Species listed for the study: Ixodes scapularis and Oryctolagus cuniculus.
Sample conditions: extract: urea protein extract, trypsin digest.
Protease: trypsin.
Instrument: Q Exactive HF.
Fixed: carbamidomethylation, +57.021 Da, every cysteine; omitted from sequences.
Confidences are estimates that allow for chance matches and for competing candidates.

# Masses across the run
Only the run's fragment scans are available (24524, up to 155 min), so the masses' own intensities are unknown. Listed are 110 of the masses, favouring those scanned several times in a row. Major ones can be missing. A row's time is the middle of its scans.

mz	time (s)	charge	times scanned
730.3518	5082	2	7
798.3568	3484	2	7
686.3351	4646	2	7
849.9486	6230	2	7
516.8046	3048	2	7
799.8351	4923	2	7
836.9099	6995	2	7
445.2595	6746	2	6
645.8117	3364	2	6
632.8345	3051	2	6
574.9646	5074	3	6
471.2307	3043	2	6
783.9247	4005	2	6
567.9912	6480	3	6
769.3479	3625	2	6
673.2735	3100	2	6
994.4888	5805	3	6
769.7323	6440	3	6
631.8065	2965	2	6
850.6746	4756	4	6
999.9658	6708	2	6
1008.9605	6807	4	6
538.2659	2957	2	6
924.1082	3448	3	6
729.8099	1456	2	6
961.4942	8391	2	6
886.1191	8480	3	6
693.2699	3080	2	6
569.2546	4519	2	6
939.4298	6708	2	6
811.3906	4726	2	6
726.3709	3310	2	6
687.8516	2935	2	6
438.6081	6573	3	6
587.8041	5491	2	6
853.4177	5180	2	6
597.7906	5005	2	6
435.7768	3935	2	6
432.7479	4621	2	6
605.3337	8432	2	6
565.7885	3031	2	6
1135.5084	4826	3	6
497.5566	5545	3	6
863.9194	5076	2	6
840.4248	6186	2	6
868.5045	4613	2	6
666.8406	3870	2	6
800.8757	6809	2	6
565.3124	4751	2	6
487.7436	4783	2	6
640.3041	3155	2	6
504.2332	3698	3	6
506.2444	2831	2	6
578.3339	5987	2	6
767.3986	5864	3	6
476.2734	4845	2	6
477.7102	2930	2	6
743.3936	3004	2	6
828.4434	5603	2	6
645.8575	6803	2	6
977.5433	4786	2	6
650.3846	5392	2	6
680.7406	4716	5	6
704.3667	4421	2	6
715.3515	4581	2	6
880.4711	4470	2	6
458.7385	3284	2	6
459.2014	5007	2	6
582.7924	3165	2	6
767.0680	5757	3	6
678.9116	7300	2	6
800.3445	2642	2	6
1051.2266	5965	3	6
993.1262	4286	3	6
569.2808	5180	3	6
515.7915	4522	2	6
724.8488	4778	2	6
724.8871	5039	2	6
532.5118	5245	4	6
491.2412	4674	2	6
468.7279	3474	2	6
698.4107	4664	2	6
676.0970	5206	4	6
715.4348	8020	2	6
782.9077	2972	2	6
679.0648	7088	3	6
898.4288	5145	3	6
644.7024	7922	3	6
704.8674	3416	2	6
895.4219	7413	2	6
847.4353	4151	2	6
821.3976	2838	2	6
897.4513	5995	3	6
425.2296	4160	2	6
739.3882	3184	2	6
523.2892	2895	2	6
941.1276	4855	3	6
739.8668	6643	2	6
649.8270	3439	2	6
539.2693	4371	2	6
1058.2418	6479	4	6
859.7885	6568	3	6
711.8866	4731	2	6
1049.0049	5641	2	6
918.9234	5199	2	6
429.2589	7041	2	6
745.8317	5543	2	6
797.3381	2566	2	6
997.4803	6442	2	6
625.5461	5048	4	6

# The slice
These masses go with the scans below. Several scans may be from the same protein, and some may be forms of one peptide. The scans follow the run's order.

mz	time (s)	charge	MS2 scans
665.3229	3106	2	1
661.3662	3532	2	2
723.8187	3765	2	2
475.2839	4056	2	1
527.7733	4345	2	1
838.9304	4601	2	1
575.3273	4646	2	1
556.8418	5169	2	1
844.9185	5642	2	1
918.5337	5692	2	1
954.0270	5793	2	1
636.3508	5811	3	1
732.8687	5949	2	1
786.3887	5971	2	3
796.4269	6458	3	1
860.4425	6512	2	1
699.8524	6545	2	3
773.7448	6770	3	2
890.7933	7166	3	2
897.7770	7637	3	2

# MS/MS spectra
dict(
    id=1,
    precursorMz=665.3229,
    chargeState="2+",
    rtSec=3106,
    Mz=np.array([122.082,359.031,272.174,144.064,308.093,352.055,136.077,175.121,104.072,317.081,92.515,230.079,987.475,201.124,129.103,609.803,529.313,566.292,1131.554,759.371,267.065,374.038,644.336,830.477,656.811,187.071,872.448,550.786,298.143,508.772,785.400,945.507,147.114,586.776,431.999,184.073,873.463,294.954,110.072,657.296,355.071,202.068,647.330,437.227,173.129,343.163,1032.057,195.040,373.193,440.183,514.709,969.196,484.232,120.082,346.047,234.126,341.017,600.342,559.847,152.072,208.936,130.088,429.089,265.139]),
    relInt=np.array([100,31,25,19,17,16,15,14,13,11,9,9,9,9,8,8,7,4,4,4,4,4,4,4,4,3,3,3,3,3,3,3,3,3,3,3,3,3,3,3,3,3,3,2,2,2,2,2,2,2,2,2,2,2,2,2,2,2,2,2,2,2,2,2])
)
Fragment assignments:
* 175.121 = y1 +R
* 272.174 = y2 +P
* 529.313 = y4 +KE
* 644.336 = y5 +D
* 759.371 = y6 +D
* 872.448 = y7 +L
* 987.475 = y8 +D
* 550.786 = y9++ +L
* 230.079 = b2 +ND
* 343.163 = b3 +L
* 440.183 = b4-H2O
* 656.811 = precursor-NH3++
Leading candidate: NDLDLDDKEPR
Estimated confidence: 0.99
Protein: Putative serine/threonine protein kinase (A0A4D5RZT7)

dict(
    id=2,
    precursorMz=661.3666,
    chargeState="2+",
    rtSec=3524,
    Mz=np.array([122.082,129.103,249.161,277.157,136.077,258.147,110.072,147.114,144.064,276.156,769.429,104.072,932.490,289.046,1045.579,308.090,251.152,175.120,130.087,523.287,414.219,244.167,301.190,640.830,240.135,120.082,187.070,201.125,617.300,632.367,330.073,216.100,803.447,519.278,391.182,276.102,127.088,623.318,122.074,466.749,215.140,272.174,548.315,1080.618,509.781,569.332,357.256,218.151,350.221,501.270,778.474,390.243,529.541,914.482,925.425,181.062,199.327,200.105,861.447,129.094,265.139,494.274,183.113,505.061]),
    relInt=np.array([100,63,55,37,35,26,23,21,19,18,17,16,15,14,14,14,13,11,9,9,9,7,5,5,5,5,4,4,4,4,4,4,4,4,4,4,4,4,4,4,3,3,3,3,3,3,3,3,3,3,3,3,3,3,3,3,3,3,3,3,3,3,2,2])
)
Fragment assignments:
* 147.114 = y1 +K
* 276.156 = y2 +E
* 391.182 = y3 +D
* 519.278 = y4 +K
* 632.367 = y5 +I
* 769.429 = y6 +H
* 932.490 = y7 +Y
* 466.749 = y7++
* 1045.579 = y8 +I
* 523.287 = y8++
* 277.157 = b2 +YI
* 390.243 = b3 +I
* 803.447 = b6 +YHI
* 129.103 = y1-H2O
* 130.087 = y1-NH3
* 258.147 = y2-H2O
* 501.270 = y4-H2O
* 914.482 = y7-H2O
* 249.161 = a2
* 251.152 = int(HI)
* 414.219 = int(IYH)
* 494.274 = int(HIKD)
* 110.072 = immonium H
* 136.077 = immonium Y
Leading candidate: YIIYHIKDEK
Estimated confidence: 0.99
Protein: Actin depolymerizing factor, putative (8053400, B7PMY6)

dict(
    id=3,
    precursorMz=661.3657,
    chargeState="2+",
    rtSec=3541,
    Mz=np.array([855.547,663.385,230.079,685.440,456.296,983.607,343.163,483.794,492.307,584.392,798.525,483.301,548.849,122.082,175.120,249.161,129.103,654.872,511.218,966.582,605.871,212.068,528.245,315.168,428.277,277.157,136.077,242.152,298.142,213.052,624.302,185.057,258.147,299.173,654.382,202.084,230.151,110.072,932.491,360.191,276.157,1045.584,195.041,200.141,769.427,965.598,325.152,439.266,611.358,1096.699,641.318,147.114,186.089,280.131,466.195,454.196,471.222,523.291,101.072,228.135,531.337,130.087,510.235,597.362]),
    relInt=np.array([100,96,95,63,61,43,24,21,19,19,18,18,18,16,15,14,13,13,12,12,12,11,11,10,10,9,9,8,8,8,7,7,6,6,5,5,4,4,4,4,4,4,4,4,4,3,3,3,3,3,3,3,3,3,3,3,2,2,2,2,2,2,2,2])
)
The same precursor as scan 2 and at about the same time. The peaks in common include scan 2's b2, y1, y2, y6, y7, y8 and y8++.
Fragment assignments:
* 147.114 = y1 +K
* 276.157 = y2 +E
* 769.427 = y6
* 932.491 = y7 +Y
* 1045.584 = y8 +I
* 523.291 = y8++
* 277.157 = b2 +YI
* 129.103 = y1-H2O
* 130.087 = y1-NH3
* 258.147 = y2-H2O
* 249.161 = a2
* 110.072 = immonium H
* 136.077 = immonium Y
Leading candidate: YIIYHIKDEK
Estimated confidence: 0.90
Protein: Actin depolymerizing factor, putative (8053400, B7PMY6)

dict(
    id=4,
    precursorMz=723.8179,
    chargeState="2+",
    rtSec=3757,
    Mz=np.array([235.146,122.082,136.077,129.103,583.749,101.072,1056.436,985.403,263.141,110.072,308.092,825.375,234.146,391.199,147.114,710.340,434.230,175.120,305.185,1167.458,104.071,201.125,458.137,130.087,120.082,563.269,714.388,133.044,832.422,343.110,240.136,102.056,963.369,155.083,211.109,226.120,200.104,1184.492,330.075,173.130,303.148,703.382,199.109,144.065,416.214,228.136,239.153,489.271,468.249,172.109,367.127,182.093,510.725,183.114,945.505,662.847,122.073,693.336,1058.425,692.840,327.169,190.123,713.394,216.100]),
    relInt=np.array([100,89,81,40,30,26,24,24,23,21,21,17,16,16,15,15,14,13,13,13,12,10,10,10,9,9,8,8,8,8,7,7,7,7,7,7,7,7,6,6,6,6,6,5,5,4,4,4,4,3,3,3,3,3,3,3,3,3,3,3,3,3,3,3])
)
Fragment assignments:
* 147.114 = y1 +K
* 234.146 = y2 +S
* 305.185 = y3 +A
* 434.230 = y4 +E
* 563.269 = y5 +E
* 710.340 = y6 +F
* 825.375 = y7 +D
* 985.403 = y8 +C
* 1056.436 = y9 +A
* 1184.492 = y10 +Q
* 263.141 = b2 +YV
* 391.199 = b3 +Q
* 129.103 = y1-H2O
* 130.087 = y1-NH3
* 416.214 = y4-H2O
* 1167.458 = y10-NH3
* 583.749 = y10-H2O++
* 235.146 = a2
* 172.109 = int(QA-CO)
* 200.104 = int(QA)
* 228.136 = int(VQ)
* 101.072 = immonium Q
* 102.056 = immonium E
* 120.082 = immonium F
* 133.044 = immonium C(cam)
* 136.077 = immonium Y
Leading candidate: YVQACDFEEASK
Estimated confidence: 0.99
Protein: Actin depolymerizing factor, putative (8053400, B7PMY6)

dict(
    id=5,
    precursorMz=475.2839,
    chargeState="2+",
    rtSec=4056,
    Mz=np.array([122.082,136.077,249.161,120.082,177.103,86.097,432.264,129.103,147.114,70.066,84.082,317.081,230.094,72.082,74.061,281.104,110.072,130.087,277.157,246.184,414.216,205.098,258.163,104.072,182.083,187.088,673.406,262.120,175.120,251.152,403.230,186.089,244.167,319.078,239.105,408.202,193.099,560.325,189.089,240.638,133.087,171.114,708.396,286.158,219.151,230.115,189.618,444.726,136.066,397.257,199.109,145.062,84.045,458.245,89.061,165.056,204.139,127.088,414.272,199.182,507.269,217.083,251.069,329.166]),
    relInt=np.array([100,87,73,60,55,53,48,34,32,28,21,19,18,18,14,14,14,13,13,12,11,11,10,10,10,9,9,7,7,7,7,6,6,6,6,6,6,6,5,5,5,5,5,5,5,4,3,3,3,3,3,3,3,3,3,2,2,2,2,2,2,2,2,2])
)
Fragment assignments:
* 147.114 = y1 +K
* 397.257 = y3 +HI
* 560.325 = y4 +Y
* 673.406 = y5 +I
* 277.157 = b2 +YI
* 129.103 = y1-H2O
* 130.087 = y1-NH3
* 249.161 = a2
* 414.216 = int(IYH)
* 84.082 = immonium K-NH3
* 86.097 = immonium L/I
* 110.072 = immonium H
* 136.077 = immonium Y
Leading candidate: YIIYHIK
Estimated confidence: 0.50
Lower-ranked matches: none of these (0.50)
Protein: Actin depolymerizing factor, putative (8053400, B7PMY6), if the peptide is right

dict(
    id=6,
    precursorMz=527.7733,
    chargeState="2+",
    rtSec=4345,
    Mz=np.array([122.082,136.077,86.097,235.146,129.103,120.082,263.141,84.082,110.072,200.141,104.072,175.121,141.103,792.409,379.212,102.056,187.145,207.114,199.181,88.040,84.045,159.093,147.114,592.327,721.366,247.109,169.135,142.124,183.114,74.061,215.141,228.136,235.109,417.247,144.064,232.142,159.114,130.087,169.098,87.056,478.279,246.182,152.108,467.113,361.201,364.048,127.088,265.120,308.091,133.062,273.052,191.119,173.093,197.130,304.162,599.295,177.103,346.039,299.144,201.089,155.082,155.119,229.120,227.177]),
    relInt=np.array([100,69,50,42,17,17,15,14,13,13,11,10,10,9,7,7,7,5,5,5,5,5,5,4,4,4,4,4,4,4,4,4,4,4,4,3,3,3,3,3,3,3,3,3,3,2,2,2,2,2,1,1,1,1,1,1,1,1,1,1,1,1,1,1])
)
Fragment assignments:
* 175.121 = y1 +R
* 232.142 = y2 +G
* 379.212 = y3 +F
* 478.279 = y4 +V
* 592.327 = y5 +N
* 721.366 = y6 +E
* 792.409 = y7 +A
* 263.141 = b2 +VY
* 361.201 = y3-H2O
* 235.146 = a2
* 84.045 = immonium E-H2O
* 87.056 = immonium N
* 102.056 = immonium E
* 120.082 = immonium F
* 136.077 = immonium Y
Leading candidate: VYAENVFGR
Estimated confidence: 0.99
Protein: Putative serine/threonine protein kinase (A0A4D5RZT7)

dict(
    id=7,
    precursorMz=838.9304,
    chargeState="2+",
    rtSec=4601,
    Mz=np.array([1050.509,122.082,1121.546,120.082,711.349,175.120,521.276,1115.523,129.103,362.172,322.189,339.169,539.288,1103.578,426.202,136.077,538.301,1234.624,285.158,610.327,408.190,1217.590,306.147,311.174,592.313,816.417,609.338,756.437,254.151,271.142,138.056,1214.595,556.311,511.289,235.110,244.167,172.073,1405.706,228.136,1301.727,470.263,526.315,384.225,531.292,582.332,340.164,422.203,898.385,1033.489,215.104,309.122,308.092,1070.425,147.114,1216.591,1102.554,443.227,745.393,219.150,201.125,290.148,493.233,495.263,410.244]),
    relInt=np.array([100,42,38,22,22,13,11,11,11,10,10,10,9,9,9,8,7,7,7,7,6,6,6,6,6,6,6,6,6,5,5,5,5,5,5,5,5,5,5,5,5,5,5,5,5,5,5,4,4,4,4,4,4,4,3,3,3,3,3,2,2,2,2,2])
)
Fragment assignments:
* 175.120 = y1 +R
* 322.189 = y2 +F
* 711.349 = y5 +PYE
* 1050.509 = y8 +PNQ
* 1121.546 = y9 +A
* 1234.624 = y10 +L
* 1405.706 = y12 +GN
* 443.227 = b5
* 556.311 = b6 +L
* 1033.489 = y8-NH3
* 1217.590 = y10-NH3
* 254.151 = b3-H2O
* 311.174 = b4-H2O
* 426.202 = b5-NH3
* 538.301 = b6-H2O
* 539.288 = b6-NH3
* 609.338 = b7-H2O
* 610.327 = b7-NH3
* 244.167 = a3
* 172.073 = int(GN)
* 201.125 = int(TV)
* 228.136 = int(NL)
* 271.142 = int(VGN)
* 285.158 = int(GNL)
* 340.164 = int(PNQ)
* 384.225 = int(VGNL)
* 120.082 = immonium F
* 136.077 = immonium Y
Leading candidate: ATVGNLAPNQPYEFR
Estimated confidence: 0.99
Protein: Putative serine/threonine protein kinase (A0A4D5RZT7)

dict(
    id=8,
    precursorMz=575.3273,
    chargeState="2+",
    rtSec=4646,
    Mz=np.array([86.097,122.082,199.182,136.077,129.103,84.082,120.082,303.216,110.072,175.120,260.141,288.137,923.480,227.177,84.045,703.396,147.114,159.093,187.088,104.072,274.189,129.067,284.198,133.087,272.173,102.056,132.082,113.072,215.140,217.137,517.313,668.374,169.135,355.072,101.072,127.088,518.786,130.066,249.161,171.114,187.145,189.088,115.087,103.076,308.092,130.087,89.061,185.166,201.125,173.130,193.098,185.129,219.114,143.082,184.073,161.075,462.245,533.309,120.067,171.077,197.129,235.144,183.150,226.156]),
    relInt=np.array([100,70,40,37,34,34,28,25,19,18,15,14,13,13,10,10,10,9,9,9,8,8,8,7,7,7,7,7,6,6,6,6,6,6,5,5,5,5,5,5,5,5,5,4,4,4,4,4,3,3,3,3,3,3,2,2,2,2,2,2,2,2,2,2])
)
Fragment assignments:
* 175.120 = y1 +R
* 303.216 = y2 +K
* 517.313 = y4 +VD
* 703.396 = y5 +W
* 923.480 = y7 +GY
* 462.245 = y7++
* 518.786 = y8++ +L
* 227.177 = b2 +IL
* 284.198 = b3 +G
* 199.182 = a2
* 84.082 = immonium K-NH3
* 86.097 = immonium L/I
* 136.077 = immonium Y
* 159.093 = immonium W
Leading candidate: ILGYWVDKR
Estimated confidence: 0.99
Protein: Putative serine/threonine protein kinase (A0A4D5RZT7)

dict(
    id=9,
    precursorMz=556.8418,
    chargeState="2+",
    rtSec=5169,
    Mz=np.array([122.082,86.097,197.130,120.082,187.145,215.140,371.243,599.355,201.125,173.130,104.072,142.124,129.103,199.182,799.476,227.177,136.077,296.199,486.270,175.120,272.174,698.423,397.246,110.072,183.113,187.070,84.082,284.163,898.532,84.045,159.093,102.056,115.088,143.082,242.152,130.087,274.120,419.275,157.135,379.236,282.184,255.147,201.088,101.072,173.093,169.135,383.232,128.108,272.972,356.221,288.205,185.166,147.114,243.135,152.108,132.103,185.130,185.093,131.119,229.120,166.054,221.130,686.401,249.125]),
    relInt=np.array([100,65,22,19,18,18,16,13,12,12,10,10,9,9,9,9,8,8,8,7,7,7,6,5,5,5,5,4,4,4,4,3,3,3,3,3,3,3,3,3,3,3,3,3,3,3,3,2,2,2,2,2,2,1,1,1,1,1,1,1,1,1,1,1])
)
Fragment assignments:
* 175.120 = y1 +R
* 272.174 = y2 +P
* 371.243 = y3 +V
* 486.270 = y4 +D
* 599.355 = y5 +L
* 698.423 = y6 +V
* 799.476 = y7 +T
* 215.140 = b2 +IT
* 255.147 = y2-NH3
* 197.130 = b2-H2O
* 296.199 = b3-H2O
* 397.246 = b4-H2O
* 187.145 = a2
* 173.130 = int(TV-CO)
* 183.113 = int(TV-H2O)
* 201.125 = int(TV)
* 229.120 = int(LD)
* 86.097 = immonium L/I
Leading candidate: ITVTVLDVPR
Estimated confidence: 0.99
Protein: Putative serine/threonine protein kinase (A0A4D5RZT7)

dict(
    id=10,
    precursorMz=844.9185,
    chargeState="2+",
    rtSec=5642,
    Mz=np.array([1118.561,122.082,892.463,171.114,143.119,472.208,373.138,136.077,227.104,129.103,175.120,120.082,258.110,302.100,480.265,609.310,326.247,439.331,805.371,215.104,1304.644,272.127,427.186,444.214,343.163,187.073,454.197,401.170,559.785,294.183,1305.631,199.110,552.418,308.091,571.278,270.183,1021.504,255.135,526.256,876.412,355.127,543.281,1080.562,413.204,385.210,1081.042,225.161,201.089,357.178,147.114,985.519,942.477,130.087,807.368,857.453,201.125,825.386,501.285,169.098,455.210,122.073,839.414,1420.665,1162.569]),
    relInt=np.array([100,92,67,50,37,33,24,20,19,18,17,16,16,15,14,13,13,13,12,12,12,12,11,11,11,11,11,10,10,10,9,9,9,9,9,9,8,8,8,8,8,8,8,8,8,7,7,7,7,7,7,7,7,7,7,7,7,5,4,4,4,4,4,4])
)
Fragment assignments:
* 147.114 = y1 +K
* 294.183 = y2 +F
* 480.265 = y3 +W
* 609.310 = y4 +E
* 892.463 = y7 +PSV
* 1021.504 = y8 +E
* 1118.561 = y9 +P
* 559.785 = y9++
* 1304.644 = y11 +GE
* 171.114 = b2 +AV
* 270.183 = b3 +V
* 385.210 = b4 +D
* 571.278 = b6 +GE
* 129.103 = y1-H2O
* 130.087 = y1-NH3
* 876.412 = b9-H2O
* 143.119 = a2
* 543.281 = a6
* 272.127 = int(VDG)
* 302.100 = int(DGE)
* 401.170 = int(VDGE)
* 413.204 = int(EPSV)
* 120.082 = immonium F
Leading candidate: AVVDGEPEPSVEWFK
Estimated confidence: 0.99
Protein: Putative serine/threonine protein kinase (A0A4D5RZT7)

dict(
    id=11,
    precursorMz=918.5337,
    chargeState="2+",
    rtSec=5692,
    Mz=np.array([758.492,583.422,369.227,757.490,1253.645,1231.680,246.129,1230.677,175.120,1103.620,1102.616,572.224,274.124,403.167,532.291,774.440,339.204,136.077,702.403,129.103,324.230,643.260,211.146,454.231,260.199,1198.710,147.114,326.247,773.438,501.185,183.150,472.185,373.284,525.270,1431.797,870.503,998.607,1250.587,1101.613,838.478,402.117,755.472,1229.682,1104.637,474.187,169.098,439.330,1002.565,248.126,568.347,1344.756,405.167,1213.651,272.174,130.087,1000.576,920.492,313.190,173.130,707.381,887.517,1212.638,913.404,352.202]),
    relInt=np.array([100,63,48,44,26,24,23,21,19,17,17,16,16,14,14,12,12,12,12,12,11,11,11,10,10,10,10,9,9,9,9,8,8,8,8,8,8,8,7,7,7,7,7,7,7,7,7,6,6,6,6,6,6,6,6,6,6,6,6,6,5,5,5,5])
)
Fragment assignments:
* 147.114 = y1 +K
* 260.199 = y2 +L
* 373.284 = y3 +L
* 583.422 = y5 +PL
* 755.472 = y7 +GD
* 870.503 = y8 +D
* 1198.710 = y11 +SIK
* 169.098 = b2 +AP
* 525.270 = b5 +LQD
* 838.478 = b8 +LSI
* 1253.645 = b12
* 129.103 = y1-H2O
* 130.087 = y1-NH3
* 707.381 = b7-H2O
* 532.291 = b10-H2O++
* 324.230 = int(PLL)
* 339.204 = int(PLQ)
* 454.231 = int(PLQD)
Leading candidate: APLQDLSIKDGDPLLLK
Estimated confidence: 0.99
Protein: Putative serine/threonine protein kinase (A0A4D5RZT7)

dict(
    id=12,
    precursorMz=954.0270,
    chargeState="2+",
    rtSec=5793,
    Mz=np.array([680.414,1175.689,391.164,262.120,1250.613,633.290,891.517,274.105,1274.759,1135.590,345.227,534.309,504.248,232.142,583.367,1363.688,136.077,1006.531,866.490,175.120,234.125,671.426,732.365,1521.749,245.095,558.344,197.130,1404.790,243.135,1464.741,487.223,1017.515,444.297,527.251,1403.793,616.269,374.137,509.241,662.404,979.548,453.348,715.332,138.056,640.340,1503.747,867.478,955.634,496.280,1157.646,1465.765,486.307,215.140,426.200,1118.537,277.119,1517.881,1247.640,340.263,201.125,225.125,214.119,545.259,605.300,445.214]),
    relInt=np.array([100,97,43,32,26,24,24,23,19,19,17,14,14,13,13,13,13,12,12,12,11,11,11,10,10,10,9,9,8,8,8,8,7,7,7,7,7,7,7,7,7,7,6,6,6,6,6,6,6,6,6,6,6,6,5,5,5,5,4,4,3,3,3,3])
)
Fragment assignments:
* 486.307 = y4
* 583.367 = y5 +P
* 680.414 = y6 +P
* 866.490 = y8 +GE
* 1175.689 = y11 +PVL
* 1274.759 = y12 +V
* 1403.793 = y13 +E
* 262.120 = b2 +NF
* 391.164 = b3 +E
* 504.248 = b4 +L
* 633.290 = b5 +E
* 732.365 = b6 +V
* 245.095 = b2-NH3
* 374.137 = b3-NH3
* 487.223 = b4-NH3
* 616.269 = b5-NH3
* 715.332 = b6-NH3
* 234.125 = a2
* 605.300 = a5
* 197.130 = int(VP)
* 215.140 = int(EL-CO)
* 225.125 = int(EL-H2O)
* 243.135 = int(EL)
* 277.119 = int(FE)
* 496.280 = int(PVLGE)
* 534.309 = int(PPPNK)
* 1404.790 = y13 M+1
Leading candidate: NFELEVPVLGEPPPNKK
Estimated confidence: 0.99
Protein: Putative serine/threonine protein kinase (A0A4D5RZT7)

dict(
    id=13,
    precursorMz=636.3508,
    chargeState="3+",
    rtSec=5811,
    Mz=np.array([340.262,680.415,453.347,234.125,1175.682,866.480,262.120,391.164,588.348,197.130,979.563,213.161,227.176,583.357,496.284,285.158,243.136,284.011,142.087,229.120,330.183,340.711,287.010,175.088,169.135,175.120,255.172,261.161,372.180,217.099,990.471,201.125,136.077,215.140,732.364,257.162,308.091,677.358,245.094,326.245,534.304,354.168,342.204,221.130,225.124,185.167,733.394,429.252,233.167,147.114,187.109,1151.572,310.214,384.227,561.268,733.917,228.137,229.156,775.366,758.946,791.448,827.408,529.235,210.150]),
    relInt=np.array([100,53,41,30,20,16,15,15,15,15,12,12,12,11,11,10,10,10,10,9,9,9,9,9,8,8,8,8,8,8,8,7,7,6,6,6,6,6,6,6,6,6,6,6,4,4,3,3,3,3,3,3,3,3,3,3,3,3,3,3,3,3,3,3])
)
The same neutral mass as scan 12, at another charge and at about the same time. The peaks in common include that scan's b2, b3, b6, y5, y6, y8 and y11.
Fragment assignments:
* 147.114 = y1 +K
* 583.357 = y5
* 680.415 = y6 +P
* 340.711 = y6++
* 866.480 = y8 +GE
* 979.563 = y9 +L
* 1175.682 = y11 +PV
* 588.348 = y11++
* 758.946 = y14++ +LEV
* 262.120 = b2 +NF
* 391.164 = b3 +E
* 732.364 = b6 +LEV
* 791.448 = y7-H2O
* 245.094 = b2-NH3
* 234.125 = a2
* 310.214 = int(PVL)
* 342.204 = int(LEV)
* 354.168 = int(ELE-H2O)
* 372.180 = int(ELE)
* 496.284 = int(PVLGE)
* 534.304 = int(PPPNK)
Leading candidate: NFELEVPVLGEPPPNKK
Estimated confidence: 0.99
Protein: Putative serine/threonine protein kinase (A0A4D5RZT7)

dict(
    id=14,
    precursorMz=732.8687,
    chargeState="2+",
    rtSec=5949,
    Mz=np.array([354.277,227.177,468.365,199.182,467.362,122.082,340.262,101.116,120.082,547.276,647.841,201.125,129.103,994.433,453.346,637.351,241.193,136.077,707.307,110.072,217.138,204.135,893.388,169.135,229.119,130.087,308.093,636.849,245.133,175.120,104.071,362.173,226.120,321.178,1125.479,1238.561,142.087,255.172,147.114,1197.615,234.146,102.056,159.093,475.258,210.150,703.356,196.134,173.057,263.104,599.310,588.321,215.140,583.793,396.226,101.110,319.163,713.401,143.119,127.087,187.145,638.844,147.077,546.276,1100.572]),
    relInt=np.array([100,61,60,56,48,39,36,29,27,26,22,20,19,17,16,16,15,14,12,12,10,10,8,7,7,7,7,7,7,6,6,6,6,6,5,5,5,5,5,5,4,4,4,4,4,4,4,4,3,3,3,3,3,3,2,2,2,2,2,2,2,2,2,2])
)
Fragment assignments:
* 147.114 = y1 +K
* 234.146 = y2 +S
* 321.178 = y3 +S
* 547.276 = y5 +PE
* 707.307 = y6 +C
* 893.388 = y7 +W
* 994.433 = y8 +T
* 1125.479 = y9 +M
* 1238.561 = y10 +L
* 227.177 = b2 +LI
* 340.262 = b3 +L
* 129.103 = y1-H2O
* 130.087 = y1-NH3
* 199.182 = a2
* 102.056 = immonium E
* 159.093 = immonium W
Leading candidate: LILMTWCPESSK
Estimated confidence: 0.99
Protein: Actin depolymerizing factor, putative (8053400, B7PMY6)

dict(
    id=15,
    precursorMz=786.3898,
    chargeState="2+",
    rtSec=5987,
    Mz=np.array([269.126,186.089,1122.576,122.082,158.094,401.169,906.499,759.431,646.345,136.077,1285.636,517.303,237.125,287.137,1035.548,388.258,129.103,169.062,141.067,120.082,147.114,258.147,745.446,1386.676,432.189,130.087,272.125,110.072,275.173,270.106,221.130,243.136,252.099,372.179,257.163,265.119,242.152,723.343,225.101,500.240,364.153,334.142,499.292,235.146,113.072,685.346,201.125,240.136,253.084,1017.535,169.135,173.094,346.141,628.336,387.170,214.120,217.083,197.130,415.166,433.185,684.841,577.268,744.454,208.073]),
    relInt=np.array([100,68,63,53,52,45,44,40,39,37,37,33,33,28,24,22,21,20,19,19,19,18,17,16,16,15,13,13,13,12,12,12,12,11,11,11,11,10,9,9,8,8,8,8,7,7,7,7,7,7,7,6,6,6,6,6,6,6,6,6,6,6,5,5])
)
Fragment assignments:
* 147.114 = y1 +K
* 275.173 = y2 +Q
* 388.258 = y3 +L
* 517.303 = y4 +E
* 646.345 = y5 +E
* 759.431 = y6 +L
* 906.499 = y7 +F
* 1035.548 = y8 +E
* 1122.576 = y9 +S
* 1285.636 = y10 +Y
* 186.089 = b2 +NA
* 287.137 = b3 +T
* 129.103 = y1-H2O
* 130.087 = y1-NH3
* 257.163 = y2-H2O
* 258.147 = y2-NH3
* 499.292 = y4-H2O
* 628.336 = y5-H2O
* 1017.535 = y8-H2O
* 684.841 = y11-H2O++
* 169.062 = b2-NH3
* 269.126 = b3-H2O
* 432.189 = b4-H2O
* 158.094 = a2
* 173.094 = int(AT)
* 217.083 = int(SE)
* 237.125 = int(TY-CO)
* 242.152 = int(LQ)
* 243.136 = int(LE)
* 265.119 = int(TY)
* 346.141 = int(SEF-H2O)
* 364.153 = int(SEF)
* 372.179 = int(LEE)
* 500.240 = int(EELQ)
* 120.082 = immonium F
* 136.077 = immonium Y
* 685.346 = y11-H2O++ M+1
Leading candidate: NATYSEFLEELQK
Estimated confidence: 0.99
Protein: Actin depolymerizing factor, putative (8053400, B7PMY6)

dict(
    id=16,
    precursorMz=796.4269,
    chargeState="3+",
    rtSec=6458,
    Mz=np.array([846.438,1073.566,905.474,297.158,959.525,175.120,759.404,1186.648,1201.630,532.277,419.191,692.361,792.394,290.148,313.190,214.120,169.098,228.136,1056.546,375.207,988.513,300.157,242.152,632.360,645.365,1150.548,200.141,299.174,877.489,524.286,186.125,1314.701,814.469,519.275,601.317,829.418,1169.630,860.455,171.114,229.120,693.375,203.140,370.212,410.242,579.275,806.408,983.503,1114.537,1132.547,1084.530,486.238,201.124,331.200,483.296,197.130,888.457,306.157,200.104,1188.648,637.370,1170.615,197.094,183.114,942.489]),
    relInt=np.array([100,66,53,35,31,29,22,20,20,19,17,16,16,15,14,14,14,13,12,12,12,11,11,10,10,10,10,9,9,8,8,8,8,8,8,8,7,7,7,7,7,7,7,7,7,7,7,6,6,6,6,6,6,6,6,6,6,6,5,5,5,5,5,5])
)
Fragment assignments:
* 175.120 = y1 +R
* 290.148 = y2 +D
* 419.191 = y3 +E
* 532.277 = y4 +I
* 645.365 = y5 +L
* 759.404 = y6 +N
* 846.438 = y7 +S
* 959.525 = y8 +I
* 1186.648 = y10 +IN
* 693.375 = y12++ +AQ
* 214.120 = b2 +VN
* 519.275 = b5 +PAH
* 632.360 = b6 +L
* 792.394 = b7 +C
* 905.474 = b8 +L
* 1073.566 = b10 +PA
* 1201.630 = b11 +Q
* 601.317 = b11++
* 1314.701 = b12 +I
* 829.418 = y7-NH3
* 942.489 = y8-NH3
* 1169.630 = y10-NH3
* 197.094 = b2-NH3
* 1056.546 = b10-NH3
* 186.125 = a2
* 169.098 = int(PA)
* 183.114 = int(IS-H2O)
* 200.104 = int(AQ)
* 200.141 = int(IN-CO)
* 201.124 = int(IS)
* 228.136 = int(IN)
* 242.152 = int(QI)
* 297.158 = int(PAQ)
* 306.157 = int(PAH)
* 313.190 = int(AQI)
* 410.242 = int(LPAQ)
* 524.286 = int(PAQIN)
* 579.275 = int(PAHLC)
* 637.370 = int(PAQINI)
* 692.361 = int(PAHLCL)
Leading candidate: VNPAHLCLPAQINISNLIEDR
Estimated confidence: 0.99
Protein: Putative serine/threonine protein kinase (A0A4D5RZT7)

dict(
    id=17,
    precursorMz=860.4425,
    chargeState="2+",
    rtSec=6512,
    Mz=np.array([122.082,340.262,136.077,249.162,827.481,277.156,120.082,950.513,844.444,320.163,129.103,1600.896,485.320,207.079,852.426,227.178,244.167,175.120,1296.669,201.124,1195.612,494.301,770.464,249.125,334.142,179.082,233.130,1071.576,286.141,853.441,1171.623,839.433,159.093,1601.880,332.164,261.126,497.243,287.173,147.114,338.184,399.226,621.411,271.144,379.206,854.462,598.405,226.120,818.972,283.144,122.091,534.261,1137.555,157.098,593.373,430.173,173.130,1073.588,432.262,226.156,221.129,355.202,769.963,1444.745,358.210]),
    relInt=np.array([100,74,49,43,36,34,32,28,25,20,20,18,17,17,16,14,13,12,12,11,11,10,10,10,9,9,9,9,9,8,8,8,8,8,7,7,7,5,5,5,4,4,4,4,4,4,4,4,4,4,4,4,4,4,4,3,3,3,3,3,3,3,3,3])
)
Fragment assignments:
* 147.114 = y1 +K
* 494.301 = y4 +SLF
* 593.373 = y5 +V
* 853.441 = y7 +ME
* 950.513 = y8 +P
* 1195.612 = y11 +GST
* 1296.669 = y12 +T
* 277.156 = b2 +IY
* 129.103 = y1-H2O
* 249.162 = a2
* 286.141 = int(STP)
* 120.082 = immonium F
* 136.077 = immonium Y
Leading candidate: IYFTGSTPMEVSLFK
Estimated confidence: 0.99
Protein: Putative serine/threonine protein kinase (A0A4D5RZT7)

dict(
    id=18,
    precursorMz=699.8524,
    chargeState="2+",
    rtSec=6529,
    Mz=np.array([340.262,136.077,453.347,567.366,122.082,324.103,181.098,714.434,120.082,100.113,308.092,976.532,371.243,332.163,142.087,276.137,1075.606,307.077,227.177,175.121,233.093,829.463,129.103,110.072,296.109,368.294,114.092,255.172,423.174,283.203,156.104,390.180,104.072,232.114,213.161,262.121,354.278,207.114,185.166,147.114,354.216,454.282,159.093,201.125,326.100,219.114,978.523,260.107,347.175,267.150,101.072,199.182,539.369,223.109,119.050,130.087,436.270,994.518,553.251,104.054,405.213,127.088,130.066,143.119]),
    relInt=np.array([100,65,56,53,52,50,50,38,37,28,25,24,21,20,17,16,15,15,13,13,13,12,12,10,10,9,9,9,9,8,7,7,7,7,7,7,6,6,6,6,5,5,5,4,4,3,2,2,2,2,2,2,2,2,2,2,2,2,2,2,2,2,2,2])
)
Fragment assignments:
* 175.121 = y1 +R
* 371.243 = y3 +PV
* 567.366 = y5 +PV
* 714.434 = y6 +F
* 829.463 = y7 +D
* 976.532 = y8 +F
* 1075.606 = y9 +V
* 324.103 = b2 +YC
* 423.174 = b3 +V
* 354.216 = y3-NH3
* 296.109 = a2
* 120.082 = immonium F
* 136.077 = immonium Y
Leading candidate: YCVFDFPVPVR
Estimated confidence: 0.99
Protein: Actin depolymerizing factor, putative (8053400, B7PMY6)

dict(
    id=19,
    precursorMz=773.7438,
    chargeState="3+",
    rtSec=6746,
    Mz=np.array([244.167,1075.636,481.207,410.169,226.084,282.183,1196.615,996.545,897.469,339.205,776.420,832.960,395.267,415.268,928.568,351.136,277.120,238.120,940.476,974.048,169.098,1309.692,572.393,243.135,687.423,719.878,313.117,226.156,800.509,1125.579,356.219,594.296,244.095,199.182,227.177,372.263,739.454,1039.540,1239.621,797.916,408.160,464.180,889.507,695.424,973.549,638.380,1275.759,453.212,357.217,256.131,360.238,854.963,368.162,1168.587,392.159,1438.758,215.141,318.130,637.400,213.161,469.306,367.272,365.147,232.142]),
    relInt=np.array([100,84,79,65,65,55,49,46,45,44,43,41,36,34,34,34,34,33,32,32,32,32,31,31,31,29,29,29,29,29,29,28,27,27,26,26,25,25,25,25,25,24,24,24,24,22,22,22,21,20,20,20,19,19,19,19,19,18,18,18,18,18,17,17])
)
Fragment assignments:
* 244.167 = y2 +PK
* 372.263 = y3 +K
* 897.469 = y7
* 996.545 = y8 +V
* 1125.579 = y9 +E
* 1196.615 = y10 +A
* 1309.692 = y11 +L
* 1438.758 = y12 +E
* 719.878 = y12++
* 244.095 = b2 +EN
* 226.156 = y2-H2O
* 226.084 = b2-H2O
* 313.117 = b3-H2O
* 410.169 = b4-H2O
* 481.207 = b5-H2O
* 594.296 = b6-H2O
* 238.120 = int(SPA-H2O)
* 256.131 = int(SPA)
* 282.183 = int(PAL)
* 395.267 = int(PALL)
Leading candidate: ENSPALLRELAEVCEHVKPK
Estimated confidence: 0.75
Lower-ranked matches: none of these (0.25)

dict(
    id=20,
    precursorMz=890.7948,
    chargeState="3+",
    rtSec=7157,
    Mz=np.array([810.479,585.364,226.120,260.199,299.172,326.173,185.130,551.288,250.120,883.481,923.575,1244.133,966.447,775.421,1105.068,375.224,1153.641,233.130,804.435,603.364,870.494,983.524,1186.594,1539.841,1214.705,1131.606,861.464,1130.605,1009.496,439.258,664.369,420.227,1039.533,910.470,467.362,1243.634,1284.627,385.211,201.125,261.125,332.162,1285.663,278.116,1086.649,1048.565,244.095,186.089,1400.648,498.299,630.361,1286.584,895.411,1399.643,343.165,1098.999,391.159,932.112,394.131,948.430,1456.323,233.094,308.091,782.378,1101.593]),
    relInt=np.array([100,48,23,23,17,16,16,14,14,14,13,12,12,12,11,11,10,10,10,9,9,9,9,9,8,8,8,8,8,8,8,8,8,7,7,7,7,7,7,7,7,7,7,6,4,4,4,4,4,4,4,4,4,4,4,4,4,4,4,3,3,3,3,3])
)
Fragment assignments:
* 260.199 = y2 +IK
* 375.224 = y3 +D
* 585.364 = y5 +PI
* 810.479 = y7 +PQ
* 1214.705 = y10 +KYI
* 983.524 = y16++
* 1105.068 = y18++ +DQ
* 1186.594 = y19++ +Y
* 1243.634 = y20++ +N
* 185.130 = b2 +IA
* 299.172 = b3 +N
* 326.173 = int(PID)
* 343.165 = int(VQD)
* 439.258 = int(PIDI)
* 551.288 = int(PQPID)
* 664.369 = int(PQPIDI)
* 1244.133 = y20++ M+1
Leading candidate: IANYDQFVQDFDKYIPQPIDIK
Estimated confidence: 0.90
Protein: Putative serine/threonine protein kinase (A0A4D5RZT7)

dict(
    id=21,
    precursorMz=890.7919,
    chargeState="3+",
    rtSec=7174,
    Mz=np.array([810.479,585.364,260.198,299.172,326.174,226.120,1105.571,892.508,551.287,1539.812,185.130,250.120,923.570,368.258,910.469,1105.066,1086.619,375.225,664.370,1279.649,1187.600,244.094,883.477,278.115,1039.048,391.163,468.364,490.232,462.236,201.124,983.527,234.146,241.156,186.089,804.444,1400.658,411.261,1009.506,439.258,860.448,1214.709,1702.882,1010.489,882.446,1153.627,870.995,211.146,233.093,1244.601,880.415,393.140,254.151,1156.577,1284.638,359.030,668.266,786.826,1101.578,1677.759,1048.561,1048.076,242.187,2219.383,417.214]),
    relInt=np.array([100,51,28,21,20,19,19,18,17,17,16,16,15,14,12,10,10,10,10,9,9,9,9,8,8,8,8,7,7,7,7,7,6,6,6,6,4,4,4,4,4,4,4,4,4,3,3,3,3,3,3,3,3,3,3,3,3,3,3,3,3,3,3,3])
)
The same precursor as scan 20 and at about the same time. The peaks in common include that scan's b3, y2, y3, y5, y7, y10, y16++ and y18++.
Fragment assignments:
* 260.198 = y2 +IK
* 375.225 = y3 +D
* 585.364 = y5 +PI
* 810.479 = y7 +PQ
* 923.570 = y8 +I
* 1086.619 = y9 +Y
* 1214.709 = y10 +K
* 860.448 = y14++
* 983.527 = y16++ +FV
* 1105.066 = y18++ +DQ
* 185.130 = b2 +IA
* 299.172 = b3 +N
* 462.236 = b4 +Y
* 242.187 = y2-H2O
* 1702.882 = y14-NH3
* 1039.048 = y17-NH3++
* 186.089 = int(AN)
* 211.146 = int(IP)
* 226.120 = int(PQ)
* 244.094 = int(DQ)
* 250.120 = int(NY-CO)
* 278.115 = int(NY)
* 326.174 = int(PID)
* 391.163 = int(DQF)
* 393.140 = int(NYD)
* 439.258 = int(PIDI)
* 490.232 = int(DQFV)
* 551.287 = int(PQPID)
* 664.370 = int(PQPIDI)
* 1105.571 = y18++ M+1
Leading candidate: IANYDQFVQDFDKYIPQPIDIK
Estimated confidence: 0.99
Protein: Putative serine/threonine protein kinase (A0A4D5RZT7)

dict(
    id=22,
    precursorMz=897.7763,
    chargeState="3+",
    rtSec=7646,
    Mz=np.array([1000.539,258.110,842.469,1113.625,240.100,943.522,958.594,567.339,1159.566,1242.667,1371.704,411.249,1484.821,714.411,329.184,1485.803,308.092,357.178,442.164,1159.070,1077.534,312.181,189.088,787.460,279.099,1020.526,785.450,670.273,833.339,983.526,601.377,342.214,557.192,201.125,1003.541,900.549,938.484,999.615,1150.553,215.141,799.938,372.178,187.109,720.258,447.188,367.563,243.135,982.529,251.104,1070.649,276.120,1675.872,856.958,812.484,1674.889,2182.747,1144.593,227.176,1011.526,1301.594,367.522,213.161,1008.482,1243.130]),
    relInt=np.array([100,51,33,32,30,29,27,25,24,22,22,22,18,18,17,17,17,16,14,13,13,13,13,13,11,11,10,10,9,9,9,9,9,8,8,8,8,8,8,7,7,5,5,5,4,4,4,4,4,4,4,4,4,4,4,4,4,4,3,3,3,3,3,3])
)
Fragment assignments:
* 312.181 = y2 +HR
* 411.249 = y3 +V
* 567.339 = y5 +GV
* 714.411 = y6 +F
* 785.450 = y7 +A
* 842.469 = y8 +G
* 943.522 = y9 +T
* 1000.539 = y10 +G
* 1113.625 = y11 +I
* 1242.667 = y12 +E
* 1371.704 = y13 +E
* 856.958 = y16++ +DIL
* 938.484 = y17++ +Y
* 1077.534 = y19++ +DY
* 1159.070 = y20++ +Y
* 189.088 = b2 +TS
* 276.120 = b3 +S
* 982.529 = y10-H2O
* 1150.553 = y20-NH3++
* 258.110 = b3-H2O
* 357.178 = b4-H2O
* 187.109 = int(SV)
* 215.141 = int(LE-CO)
* 227.176 = int(IL)
* 243.135 = int(LE)
* 251.104 = int(YD-CO)
* 279.099 = int(YD)
* 329.184 = int(IGTG)
* 372.178 = int(LEE)
* 442.164 = int(YDY)
* 557.192 = int(DYYD)
* 1159.566 = y20++ M+1
Leading candidate: TSSVYDYYDILEEIGTGAFGVVHR
Estimated confidence: 0.99
Protein: Putative serine/threonine protein kinase (A0A4D5RZT7)
Another precursor seems to contribute: VLIESALAVIPESLLTK, 2+, precursor 898.55. Ions: b2 213.161, y7 787.460, y8 900.549, y9 999.615, y10 1070.649

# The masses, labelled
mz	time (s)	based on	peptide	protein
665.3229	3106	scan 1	NDLDLDDKEPR	Putative serine/threonine protein kinase (A0A4D5RZT7)
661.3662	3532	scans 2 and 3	YIIYHIKDEK	Actin depolymerizing factor, putative (B7PMY6)
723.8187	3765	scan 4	YVQACDFEEASK	Actin depolymerizing factor, putative (B7PMY6)
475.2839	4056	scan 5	YIIYHIK (only a guess)	Actin depolymerizing factor, putative (B7PMY6), if the peptide is right
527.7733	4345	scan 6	VYAENVFGR	Putative serine/threonine protein kinase (A0A4D5RZT7)
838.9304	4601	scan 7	ATVGNLAPNQPYEFR	Putative serine/threonine protein kinase (A0A4D5RZT7)
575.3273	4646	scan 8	ILGYWVDKR	Putative serine/threonine protein kinase (A0A4D5RZT7)
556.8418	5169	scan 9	ITVTVLDVPR	Putative serine/threonine protein kinase (A0A4D5RZT7)
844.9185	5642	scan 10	AVVDGEPEPSVEWFK	Putative serine/threonine protein kinase (A0A4D5RZT7)
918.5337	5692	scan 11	APLQDLSIKDGDPLLLK	Putative serine/threonine protein kinase (A0A4D5RZT7)
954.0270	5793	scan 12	NFELEVPVLGEPPPNKK	Putative serine/threonine protein kinase (A0A4D5RZT7)
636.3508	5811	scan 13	NFELEVPVLGEPPPNKK	Putative serine/threonine protein kinase (A0A4D5RZT7)
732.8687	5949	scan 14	LILMTWCPESSK	Actin depolymerizing factor, putative (B7PMY6)
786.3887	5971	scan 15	NATYSEFLEELQK	Actin depolymerizing factor, putative (B7PMY6)
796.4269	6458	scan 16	VNPAHLCLPAQINISNLIEDR	Putative serine/threonine protein kinase (A0A4D5RZT7)
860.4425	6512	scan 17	IYFTGSTPMEVSLFK	Putative serine/threonine protein kinase (A0A4D5RZT7)
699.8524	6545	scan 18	YCVFDFPVPVR	Actin depolymerizing factor, putative (B7PMY6)
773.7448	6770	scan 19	ENSPALLRELAEVCEHVKPK (uncertain)	-
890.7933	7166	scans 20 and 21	IANYDQFVQDFDKYIPQPIDIK	Putative serine/threonine protein kinase (A0A4D5RZT7)
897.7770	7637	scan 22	TSSVYDYYDILEEIGTGAFGVVHR	Putative serine/threonine protein kinase (A0A4D5RZT7)

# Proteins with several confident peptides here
- Scans 1, 6, 7, 8, 9, 10, 11, 12, 13, 16, 17, 20, 21 and 22: 12 peptides of Putative serine/threonine protein kinase (A0A4D5RZT7). These scans cover residues 322-336, 678-694, 747-756, 1981-1991, 2756-2770, 2960-2968, 2978-2998, 3294-3302, 3344-3389 and 4169-4200 of its 4466 residues.
- Scans 2, 3, 4, 14, 15 and 18: 5 peptides of Actin depolymerizing factor, putative (8053400, B7PMY6). These scans cover residues 26-35, 46-58, 65-75, 89-100 and 124-135 of its 147 residues. Scan 5 may belong here too.